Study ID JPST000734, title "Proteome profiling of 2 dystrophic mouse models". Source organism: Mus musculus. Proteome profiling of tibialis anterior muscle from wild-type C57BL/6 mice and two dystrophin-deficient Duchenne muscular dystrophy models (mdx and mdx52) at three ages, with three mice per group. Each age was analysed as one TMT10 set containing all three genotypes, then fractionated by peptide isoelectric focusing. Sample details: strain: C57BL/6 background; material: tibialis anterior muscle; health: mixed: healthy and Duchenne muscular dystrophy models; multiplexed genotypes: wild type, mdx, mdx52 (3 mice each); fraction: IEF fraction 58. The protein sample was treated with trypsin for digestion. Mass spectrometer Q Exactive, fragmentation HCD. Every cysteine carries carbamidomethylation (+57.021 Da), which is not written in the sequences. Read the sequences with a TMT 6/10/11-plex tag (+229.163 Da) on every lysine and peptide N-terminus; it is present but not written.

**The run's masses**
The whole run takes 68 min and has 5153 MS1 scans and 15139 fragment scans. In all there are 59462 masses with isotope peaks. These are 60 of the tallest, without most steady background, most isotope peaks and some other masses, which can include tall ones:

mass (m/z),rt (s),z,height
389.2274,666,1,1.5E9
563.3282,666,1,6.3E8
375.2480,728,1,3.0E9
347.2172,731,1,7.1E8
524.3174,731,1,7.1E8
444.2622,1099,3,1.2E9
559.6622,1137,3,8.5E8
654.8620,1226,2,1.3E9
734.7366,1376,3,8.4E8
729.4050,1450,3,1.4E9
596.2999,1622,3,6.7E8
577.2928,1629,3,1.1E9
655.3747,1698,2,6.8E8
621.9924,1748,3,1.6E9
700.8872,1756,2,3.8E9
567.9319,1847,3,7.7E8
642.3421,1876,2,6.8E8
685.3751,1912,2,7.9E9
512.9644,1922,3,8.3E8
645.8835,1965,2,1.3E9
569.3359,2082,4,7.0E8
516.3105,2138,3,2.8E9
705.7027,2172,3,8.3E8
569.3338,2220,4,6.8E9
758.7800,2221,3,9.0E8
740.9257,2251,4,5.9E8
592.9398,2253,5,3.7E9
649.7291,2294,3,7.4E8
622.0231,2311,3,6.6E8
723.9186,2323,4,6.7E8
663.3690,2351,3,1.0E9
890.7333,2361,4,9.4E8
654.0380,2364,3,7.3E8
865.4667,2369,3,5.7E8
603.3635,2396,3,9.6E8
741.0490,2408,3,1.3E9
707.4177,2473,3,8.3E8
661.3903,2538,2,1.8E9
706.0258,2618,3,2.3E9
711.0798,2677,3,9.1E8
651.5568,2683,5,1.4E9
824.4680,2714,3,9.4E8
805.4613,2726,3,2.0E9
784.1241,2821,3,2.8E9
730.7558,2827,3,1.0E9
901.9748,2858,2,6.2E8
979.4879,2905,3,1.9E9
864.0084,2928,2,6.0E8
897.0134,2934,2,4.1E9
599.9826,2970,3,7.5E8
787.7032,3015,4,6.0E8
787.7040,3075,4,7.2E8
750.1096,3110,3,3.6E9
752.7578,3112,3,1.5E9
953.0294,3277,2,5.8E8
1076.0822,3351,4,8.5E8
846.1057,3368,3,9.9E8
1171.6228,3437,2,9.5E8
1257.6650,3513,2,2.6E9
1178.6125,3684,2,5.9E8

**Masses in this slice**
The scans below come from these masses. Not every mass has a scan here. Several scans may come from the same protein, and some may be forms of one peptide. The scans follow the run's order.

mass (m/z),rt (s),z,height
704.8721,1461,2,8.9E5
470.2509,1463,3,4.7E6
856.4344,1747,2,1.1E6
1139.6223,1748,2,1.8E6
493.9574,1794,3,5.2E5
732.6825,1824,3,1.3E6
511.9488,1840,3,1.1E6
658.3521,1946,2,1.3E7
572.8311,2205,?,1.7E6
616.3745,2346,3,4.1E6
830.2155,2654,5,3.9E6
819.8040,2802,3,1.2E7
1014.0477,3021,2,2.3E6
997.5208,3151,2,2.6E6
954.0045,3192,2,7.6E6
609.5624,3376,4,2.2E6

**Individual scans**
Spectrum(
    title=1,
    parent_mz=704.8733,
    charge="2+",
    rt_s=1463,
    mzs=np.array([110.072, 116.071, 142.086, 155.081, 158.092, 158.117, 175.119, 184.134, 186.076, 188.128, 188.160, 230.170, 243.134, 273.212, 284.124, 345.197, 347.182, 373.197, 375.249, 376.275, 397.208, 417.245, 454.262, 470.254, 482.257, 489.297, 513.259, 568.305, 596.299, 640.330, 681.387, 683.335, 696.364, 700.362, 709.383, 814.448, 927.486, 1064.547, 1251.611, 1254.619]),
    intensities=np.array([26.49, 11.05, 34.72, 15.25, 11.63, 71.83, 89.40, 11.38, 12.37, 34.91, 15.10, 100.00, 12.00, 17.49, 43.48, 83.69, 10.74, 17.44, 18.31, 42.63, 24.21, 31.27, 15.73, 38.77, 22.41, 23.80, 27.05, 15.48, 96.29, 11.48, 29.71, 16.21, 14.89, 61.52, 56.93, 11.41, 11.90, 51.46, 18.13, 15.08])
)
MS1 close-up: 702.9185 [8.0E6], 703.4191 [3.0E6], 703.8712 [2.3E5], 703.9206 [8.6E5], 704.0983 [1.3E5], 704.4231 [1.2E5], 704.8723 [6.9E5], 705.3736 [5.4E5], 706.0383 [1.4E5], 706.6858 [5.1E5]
Fragment matches:
y1 +R: 175.119
y3 +LE: 417.245
y6 +PGE: 700.362
y8 +NI: 927.486
y9 +H: 1064.547
b1 +D: 345.197
b2 +H: 482.257
b3 +N: 596.299
b4 +I: 709.383
y1-NH3: 158.092
y6-NH3: 683.335
a2: 454.262
a3: 568.305
a4: 681.387
parent-NH3++: 696.364
int(PG): 155.081
int(EL): 243.134
int(PGE): 284.124
int(IPGE): 397.208
imm H: 110.072
intact tag: 230.170
Best candidate: DHNIPGELER (confident, 99%)
Source protein: Myosin-10 (Myh10, Q61879)

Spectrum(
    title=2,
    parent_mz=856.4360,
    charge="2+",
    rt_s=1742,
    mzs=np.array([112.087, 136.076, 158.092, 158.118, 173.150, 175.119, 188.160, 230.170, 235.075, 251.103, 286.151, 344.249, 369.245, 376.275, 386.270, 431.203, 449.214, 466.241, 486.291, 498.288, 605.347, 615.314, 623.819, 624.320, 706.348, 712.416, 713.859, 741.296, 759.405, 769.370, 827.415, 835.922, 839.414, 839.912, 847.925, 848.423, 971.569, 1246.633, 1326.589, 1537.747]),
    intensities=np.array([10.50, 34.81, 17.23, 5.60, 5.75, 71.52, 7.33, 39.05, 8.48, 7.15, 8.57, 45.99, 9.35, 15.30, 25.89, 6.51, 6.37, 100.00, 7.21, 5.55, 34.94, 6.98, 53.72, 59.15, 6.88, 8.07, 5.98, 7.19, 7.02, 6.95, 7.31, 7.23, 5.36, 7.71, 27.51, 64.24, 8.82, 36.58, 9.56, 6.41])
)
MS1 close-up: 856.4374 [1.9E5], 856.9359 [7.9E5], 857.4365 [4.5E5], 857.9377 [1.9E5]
Fragment matches:
y1 +R: 175.119
y3 +YQ: 466.241
y5 +CD: 741.296
y10: 1326.589
b1 +R: 386.270
b6: 971.569
b6++: 486.291
b8 +CD: 1246.633
b8++: 623.819
b10 +YQ: 1537.747
b10++: 769.370
y1-NH3: 158.092
y2-NH3: 286.151
y3-NH3: 449.214
b2-NH3: 498.288
b4-NH3: 712.416
b8-NH3++: 615.314
parent-NH3++: 847.925
imm R-NH3: 112.087
imm Y: 136.076
intact tag: 230.170
b8++ isotope: 624.320
Best candidate: RELTLECDYQR (fairly confident, 90%)
Source protein: Atypical kinase COQ8A, mitochondrial (Coq8a, Q60936)

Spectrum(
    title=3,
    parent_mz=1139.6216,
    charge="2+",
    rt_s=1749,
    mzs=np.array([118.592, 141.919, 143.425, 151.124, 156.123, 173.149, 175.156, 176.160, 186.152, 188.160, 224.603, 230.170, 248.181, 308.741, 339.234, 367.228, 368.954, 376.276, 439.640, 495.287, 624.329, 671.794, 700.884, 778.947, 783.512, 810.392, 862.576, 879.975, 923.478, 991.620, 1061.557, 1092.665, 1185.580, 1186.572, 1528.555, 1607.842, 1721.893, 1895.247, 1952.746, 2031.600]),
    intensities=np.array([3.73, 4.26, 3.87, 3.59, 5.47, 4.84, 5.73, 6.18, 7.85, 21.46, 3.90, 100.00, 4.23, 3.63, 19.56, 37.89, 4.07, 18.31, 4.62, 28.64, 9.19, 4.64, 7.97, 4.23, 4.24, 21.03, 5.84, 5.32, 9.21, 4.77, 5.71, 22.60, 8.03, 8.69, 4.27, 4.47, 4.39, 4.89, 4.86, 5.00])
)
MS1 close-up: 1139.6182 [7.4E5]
Fragment matches:
y1 +K: 376.276
y3 +KE: 862.576
y4 +E: 991.620
y5 +T: 1092.665
b1 +H: 367.228
b2 +Q: 495.287
b3 +E: 624.329
b5 +GE: 810.392
b6 +I: 923.478
b8 +FD: 1185.580
a1: 339.234
intact tag: 230.170
Best candidate: HQEGEIFDTEKEK via the M+1 peak (confident, 99%)
Source protein: Large ribosomal subunit protein eL6 (Rpl6, P47911)

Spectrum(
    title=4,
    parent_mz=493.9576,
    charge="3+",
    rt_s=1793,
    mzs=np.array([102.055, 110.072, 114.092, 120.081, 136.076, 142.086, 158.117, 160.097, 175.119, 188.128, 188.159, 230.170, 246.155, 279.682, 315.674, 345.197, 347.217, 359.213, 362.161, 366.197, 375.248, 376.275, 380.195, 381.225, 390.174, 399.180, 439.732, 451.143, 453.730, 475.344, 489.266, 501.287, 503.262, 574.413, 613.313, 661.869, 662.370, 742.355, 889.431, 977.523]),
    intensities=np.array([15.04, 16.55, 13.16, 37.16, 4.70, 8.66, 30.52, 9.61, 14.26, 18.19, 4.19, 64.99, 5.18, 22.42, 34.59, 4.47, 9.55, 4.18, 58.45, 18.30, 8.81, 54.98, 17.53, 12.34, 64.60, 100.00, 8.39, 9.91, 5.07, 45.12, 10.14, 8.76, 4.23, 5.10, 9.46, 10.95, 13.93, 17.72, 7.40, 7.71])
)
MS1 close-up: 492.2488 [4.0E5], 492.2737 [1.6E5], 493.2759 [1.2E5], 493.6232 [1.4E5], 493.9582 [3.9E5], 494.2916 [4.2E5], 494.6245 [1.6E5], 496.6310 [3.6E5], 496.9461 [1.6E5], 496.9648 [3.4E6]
Fragment matches:
y1 +K: 376.275
y2 +V: 475.344
y3 +V: 574.413
b1 +E: 359.213
b3++ +RD: 315.674
b4++ +E: 380.195
b5++ +F: 453.730
b6++ +V: 503.262
b3-NH3: 613.313
b4-NH3: 742.355
b5-NH3: 889.431
imm E: 102.055
imm F: 120.081
intact tag: 230.170
Best candidate: ERDEFVVK (confident, 99%)
Source protein: Glutamine and serine-rich protein 1 (Qser1, A0A338P6K9)

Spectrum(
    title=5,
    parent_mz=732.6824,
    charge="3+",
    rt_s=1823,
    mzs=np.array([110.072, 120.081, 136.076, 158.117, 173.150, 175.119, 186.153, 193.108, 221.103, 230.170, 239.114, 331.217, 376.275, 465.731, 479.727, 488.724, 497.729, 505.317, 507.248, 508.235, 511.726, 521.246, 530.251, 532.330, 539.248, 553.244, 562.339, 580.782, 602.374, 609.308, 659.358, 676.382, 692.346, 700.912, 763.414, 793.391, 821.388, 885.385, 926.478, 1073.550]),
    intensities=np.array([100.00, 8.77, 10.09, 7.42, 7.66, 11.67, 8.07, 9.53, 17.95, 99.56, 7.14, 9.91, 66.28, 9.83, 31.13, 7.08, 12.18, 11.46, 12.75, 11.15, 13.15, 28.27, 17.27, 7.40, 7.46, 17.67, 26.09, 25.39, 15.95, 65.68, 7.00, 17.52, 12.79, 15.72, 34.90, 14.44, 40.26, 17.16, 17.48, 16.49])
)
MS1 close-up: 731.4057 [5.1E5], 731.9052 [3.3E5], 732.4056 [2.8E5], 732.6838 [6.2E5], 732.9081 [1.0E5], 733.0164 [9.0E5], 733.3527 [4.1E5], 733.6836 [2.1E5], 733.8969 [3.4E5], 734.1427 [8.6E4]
Fragment matches:
y1 +K: 376.275
y2 +E: 505.317
y3 +G: 562.339
y4 +N: 676.382
y5 +S: 763.414
y6 +Y: 926.478
y7 +F: 1073.550
b1 +T: 331.217
b3 +YD: 609.308
b5 +M(ox)E: 885.385
b6++ +H: 511.726
y4-NH3: 659.358
b4-CH4SO: 692.346
b5-CH4SO: 821.388
b7-H2O++: 553.244
int(HT-H2O): 221.103
int(HT): 239.114
imm H: 110.072
imm F: 120.081
imm Y: 136.076
intact tag: 230.170
Best candidate: TYDM(ox)EHTFYSNGEK (confident, 99%)
Source protein: Tenomodulin (Tnmd, Q9EP64)

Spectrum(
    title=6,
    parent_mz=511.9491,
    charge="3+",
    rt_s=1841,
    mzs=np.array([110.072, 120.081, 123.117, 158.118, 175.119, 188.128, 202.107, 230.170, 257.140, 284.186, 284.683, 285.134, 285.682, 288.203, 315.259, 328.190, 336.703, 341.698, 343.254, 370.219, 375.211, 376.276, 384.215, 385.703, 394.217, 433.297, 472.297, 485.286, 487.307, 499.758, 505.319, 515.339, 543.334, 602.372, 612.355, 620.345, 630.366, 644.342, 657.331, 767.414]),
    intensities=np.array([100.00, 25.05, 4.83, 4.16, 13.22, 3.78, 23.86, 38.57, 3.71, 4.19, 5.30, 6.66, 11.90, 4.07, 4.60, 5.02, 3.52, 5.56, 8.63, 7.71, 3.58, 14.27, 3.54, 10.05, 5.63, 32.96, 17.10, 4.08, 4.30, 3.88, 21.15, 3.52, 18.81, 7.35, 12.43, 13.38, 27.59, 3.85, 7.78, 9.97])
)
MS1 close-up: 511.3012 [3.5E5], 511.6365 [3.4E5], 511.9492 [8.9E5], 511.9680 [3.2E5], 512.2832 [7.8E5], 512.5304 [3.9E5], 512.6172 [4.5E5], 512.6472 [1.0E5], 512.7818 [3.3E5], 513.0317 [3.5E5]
Fragment matches:
y1 +K: 376.276
y2 +E: 505.319
y3 +D: 620.345
b1 +L: 343.254
b2 +E: 472.297
b3 +A: 543.334
b4 +S: 630.366
b5++ +H: 384.215
y2-H2O: 487.307
b4-H2O: 612.355
b5-H2O++: 375.211
a1: 315.259
a3: 515.339
a4: 602.372
parent++: 767.414
int(HF-CO): 257.140
int(HF): 285.134
imm H: 110.072
imm F: 120.081
intact tag: 230.170
Best candidate: LEASHFDEK (confident, 99%)
Source protein: Probable ATP-dependent RNA helicase DDX49 (Ddx49, Q4FZF3)

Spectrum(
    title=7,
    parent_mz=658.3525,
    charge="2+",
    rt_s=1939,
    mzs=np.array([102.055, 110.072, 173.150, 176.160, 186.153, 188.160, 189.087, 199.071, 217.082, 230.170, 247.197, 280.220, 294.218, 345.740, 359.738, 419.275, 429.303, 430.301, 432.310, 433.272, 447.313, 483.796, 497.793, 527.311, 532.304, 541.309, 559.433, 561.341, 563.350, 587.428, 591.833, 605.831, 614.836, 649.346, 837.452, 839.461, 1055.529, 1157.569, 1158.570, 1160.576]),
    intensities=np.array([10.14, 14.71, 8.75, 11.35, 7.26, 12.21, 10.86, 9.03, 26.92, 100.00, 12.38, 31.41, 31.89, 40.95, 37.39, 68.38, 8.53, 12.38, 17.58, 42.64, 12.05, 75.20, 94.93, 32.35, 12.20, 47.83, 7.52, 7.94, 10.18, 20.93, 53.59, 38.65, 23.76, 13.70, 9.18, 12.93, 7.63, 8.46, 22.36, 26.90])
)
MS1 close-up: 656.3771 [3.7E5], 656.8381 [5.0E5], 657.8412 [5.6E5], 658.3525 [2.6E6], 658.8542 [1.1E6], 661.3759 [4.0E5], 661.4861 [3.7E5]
Fragment matches:
b1 +K: 587.428
b4++ +MFE: 497.793
b5++ +S: 541.309
b6++ +E: 605.831
y2-H2O: 217.082
b5-H2O++: 532.304
a1: 559.433
parent-H2O++: 649.346
imm E: 102.055
intact tag: 230.170
Best candidate: KMFESES (fairly confident, 90%)
Source protein: Troponin I, fast skeletal muscle (Tnni2, P13412)

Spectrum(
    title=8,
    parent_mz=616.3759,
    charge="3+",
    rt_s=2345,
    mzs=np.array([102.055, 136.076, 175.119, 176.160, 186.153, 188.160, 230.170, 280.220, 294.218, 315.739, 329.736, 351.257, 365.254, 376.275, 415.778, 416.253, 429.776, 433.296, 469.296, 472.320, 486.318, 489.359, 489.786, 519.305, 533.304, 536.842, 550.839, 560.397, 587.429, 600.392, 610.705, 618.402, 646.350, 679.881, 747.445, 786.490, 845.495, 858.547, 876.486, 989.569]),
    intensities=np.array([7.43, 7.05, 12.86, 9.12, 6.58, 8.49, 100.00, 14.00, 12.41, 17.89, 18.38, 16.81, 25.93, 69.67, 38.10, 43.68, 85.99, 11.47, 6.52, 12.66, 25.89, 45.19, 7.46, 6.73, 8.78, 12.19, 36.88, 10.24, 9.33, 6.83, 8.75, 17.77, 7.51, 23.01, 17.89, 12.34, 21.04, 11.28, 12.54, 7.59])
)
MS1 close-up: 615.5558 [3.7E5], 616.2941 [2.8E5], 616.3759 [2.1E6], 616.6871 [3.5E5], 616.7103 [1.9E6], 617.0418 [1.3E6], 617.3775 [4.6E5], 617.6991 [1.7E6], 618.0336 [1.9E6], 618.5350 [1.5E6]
Fragment matches:
y1 +K: 376.275
y2 +L: 489.359
y3 +E: 618.402
y4 +E: 747.445
y5 +E: 876.486
y6 +L: 989.569
b1 +K: 587.429
b1++: 294.218
b2++ +A: 329.736
b3++ +A: 365.254
b4 +E: 858.547
b4++: 429.776
b5++ +L: 486.318
b6++ +E: 550.839
b8++ +EE: 679.881
y3-H2O: 600.392
parent-NH3+++: 610.705
imm E: 102.055
intact tag: 230.170
Best candidate: KAAELEEELK (confident, 99%)
Source protein: Protein phosphatase 1 regulatory subunit 12C (Ppp1r12c, Q3UMT1)

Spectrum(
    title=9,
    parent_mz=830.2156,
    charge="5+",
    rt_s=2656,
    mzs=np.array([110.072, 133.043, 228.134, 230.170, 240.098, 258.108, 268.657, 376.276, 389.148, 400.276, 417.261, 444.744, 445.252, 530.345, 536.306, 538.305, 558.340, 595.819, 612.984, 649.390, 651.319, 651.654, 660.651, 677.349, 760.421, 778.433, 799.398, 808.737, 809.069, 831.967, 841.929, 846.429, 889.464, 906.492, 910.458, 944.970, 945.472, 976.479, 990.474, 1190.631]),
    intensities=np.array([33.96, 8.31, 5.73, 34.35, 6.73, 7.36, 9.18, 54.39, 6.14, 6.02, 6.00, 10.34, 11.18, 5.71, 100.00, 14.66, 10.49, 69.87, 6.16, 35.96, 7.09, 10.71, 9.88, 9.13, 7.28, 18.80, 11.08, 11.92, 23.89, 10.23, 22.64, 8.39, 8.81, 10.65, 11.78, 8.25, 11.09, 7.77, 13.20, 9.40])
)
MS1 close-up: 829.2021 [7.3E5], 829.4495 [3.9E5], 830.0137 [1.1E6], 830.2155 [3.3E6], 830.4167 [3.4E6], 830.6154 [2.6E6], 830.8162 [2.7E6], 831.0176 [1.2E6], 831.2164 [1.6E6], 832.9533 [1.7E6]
Fragment matches: none made
Best candidate: no reliable match

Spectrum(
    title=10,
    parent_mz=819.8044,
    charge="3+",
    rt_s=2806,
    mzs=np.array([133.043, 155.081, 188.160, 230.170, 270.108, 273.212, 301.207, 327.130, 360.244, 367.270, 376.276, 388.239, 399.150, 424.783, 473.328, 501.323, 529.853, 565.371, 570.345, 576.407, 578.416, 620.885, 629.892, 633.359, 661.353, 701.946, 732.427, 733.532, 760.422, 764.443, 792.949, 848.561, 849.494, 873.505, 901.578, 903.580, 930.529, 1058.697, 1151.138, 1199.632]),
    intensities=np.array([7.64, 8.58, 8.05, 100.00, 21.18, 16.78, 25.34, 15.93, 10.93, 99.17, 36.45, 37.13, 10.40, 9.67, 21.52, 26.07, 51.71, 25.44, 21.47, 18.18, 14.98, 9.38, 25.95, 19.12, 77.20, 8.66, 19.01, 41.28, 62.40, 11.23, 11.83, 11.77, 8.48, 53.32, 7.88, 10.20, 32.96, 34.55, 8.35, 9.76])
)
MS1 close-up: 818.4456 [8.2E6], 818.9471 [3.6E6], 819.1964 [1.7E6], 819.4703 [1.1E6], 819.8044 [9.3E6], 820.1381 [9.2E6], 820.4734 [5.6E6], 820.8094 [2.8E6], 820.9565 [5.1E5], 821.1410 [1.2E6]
Fragment matches:
y1 +K: 376.276
y2 +K: 733.532
y2++: 367.270
y3 +D: 848.561
y3++: 424.783
y5 +PL: 1058.697
y5++: 529.853
y6++ +A: 565.371
y7++ +E: 629.892
y10++ +PGD: 764.443
y11++ +G: 792.949
y12++ +L: 849.494
b1 +A: 301.207
b2 +S: 388.239
b3 +L: 501.323
b4 +C: 661.353
b5 +V: 760.422
b6 +L: 873.505
b7 +G: 930.529
b10 +PGD: 1199.632
y7-H2O++: 620.885
a1: 273.212
a2: 360.244
a3: 473.328
a4: 633.359
a5: 732.427
int(GP): 155.081
int(PGD): 270.108
int(GPGD): 327.130
int(PGDE): 399.150
imm C(cam): 133.043
intact tag: 230.170
Best candidate: ASLCVLGPGDEAPLDKK (confident, 99%)
Source protein: Dysferlin (Dysf, Q9ESD7)

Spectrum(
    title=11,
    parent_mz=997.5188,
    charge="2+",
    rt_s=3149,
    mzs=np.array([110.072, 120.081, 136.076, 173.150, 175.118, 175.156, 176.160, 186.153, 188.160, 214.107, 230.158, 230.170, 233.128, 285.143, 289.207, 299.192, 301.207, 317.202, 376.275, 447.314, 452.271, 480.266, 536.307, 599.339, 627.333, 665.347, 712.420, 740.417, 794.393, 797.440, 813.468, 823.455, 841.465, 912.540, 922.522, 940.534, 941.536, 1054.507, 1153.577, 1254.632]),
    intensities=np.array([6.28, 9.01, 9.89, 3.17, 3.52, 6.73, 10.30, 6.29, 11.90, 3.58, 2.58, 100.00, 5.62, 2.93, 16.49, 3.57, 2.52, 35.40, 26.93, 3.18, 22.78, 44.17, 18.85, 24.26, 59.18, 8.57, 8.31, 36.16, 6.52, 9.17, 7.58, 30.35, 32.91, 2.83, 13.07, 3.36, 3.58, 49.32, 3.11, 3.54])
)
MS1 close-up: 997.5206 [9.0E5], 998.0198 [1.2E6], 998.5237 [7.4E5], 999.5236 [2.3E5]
Fragment matches:
y1 +K: 376.275
y2 +C: 536.307
y3 +E: 665.347
y4 +E: 794.393
y6 +PY: 1054.507
y7 +V: 1153.577
y8 +T: 1254.632
b1 +S: 317.202
b2 +Y: 480.266
b3 +F: 627.333
b4 +L: 740.417
b5 +T: 841.465
b6 +V: 940.534
b5-H2O: 823.455
b6-H2O: 922.522
a1: 289.207
a2: 452.271
a3: 599.339
a4: 712.420
a5: 813.468
a6: 912.540
imm F: 120.081
imm Y: 136.076
intact tag: 230.170
b6 isotope: 941.536
Best candidate: SYFLTVPYEECK (confident, 99%)
Source protein: Nicotinamide riboside kinase 1 (Nmrk1, Q91W63)

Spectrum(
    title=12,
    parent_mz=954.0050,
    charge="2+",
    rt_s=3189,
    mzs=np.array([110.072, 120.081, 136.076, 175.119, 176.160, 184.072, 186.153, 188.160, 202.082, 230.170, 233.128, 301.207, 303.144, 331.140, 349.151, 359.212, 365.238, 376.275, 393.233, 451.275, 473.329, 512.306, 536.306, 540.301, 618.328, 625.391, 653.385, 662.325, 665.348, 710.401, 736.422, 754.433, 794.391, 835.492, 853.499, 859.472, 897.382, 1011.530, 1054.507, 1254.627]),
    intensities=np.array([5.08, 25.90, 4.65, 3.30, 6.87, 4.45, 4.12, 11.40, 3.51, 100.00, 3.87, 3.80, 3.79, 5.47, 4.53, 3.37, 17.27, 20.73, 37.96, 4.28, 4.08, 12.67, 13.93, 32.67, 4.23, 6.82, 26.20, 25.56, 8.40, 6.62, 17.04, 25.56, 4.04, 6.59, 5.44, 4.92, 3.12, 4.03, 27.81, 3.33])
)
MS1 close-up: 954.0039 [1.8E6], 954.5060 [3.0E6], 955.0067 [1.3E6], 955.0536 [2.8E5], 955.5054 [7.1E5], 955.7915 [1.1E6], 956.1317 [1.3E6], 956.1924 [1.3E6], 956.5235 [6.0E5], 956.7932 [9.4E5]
Relative to scan 11, the neutral mass is about 87.03 Da lighter. Recurring here: that scan's y1, y2, y3, y4, y6 and y8. Moved by the same mass: scan 11's b2 to 393.233 (b1 here), b3 to 540.301 (b2 here), b4 to 653.385 (b3 here), b5 to 754.433 (b4 here), b6 to 853.499 (b5 here).
Fragment matches:
y1 +K: 376.275
y2 +C: 536.306
y3 +E: 665.348
y4 +E: 794.391
y6 +PY: 1054.507
y8 +TV: 1254.627
b1 +Y: 393.233
b2 +F: 540.301
b3 +L: 653.385
b4 +T: 754.433
b5 +V: 853.499
b4-H2O: 736.422
b5-H2O: 835.492
a1: 365.238
a2: 512.306
a3: 625.391
imm F: 120.081
imm Y: 136.076
intact tag: 230.170
Best candidate: YFLTVPYEECK (confident, 99%)
Source protein: Nicotinamide riboside kinase 1 (Nmrk1, Q91W63) (or a close relative)

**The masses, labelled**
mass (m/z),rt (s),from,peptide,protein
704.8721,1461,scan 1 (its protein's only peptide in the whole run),DHNIPGELER,Myh10 (rests on one peptide)
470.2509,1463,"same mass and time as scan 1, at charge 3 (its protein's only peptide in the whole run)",DHNIPGELER,Myh10 (rests on one peptide)
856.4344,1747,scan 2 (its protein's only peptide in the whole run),RELTLECDYQR,Coq8a (rests on one peptide)
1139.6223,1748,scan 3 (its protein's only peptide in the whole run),HQEGEIFDTEKEK via the M+1 peak,Rpl6 (rests on one peptide)
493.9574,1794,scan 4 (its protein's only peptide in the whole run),ERDEFVVK,Qser1 (rests on one peptide)
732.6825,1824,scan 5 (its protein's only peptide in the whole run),TYDM(ox)EHTFYSNGEK,Tnmd (rests on one peptide)
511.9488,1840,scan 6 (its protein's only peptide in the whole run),LEASHFDEK,Ddx49 (rests on one peptide)
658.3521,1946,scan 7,KMFESES,Tnni2
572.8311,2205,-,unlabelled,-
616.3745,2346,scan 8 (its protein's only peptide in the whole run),KAAELEEELK,Ppp1r12c (rests on one peptide)
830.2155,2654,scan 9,unlabelled,-
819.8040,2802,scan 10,ASLCVLGPGDEAPLDKK,Dysf
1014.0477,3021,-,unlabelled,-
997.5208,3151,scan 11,SYFLTVPYEECK,Nmrk1
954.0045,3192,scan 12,YFLTVPYEECK,Nmrk1 (or a close relative)
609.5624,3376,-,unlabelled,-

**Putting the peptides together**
- Scans 11 and 12: 2 peptides of Nicotinamide riboside kinase 1 (Nmrk1, Q91W63). These scans cover residues 115-126 of its 195 residues. 1 of the peptides could also come from a close relative.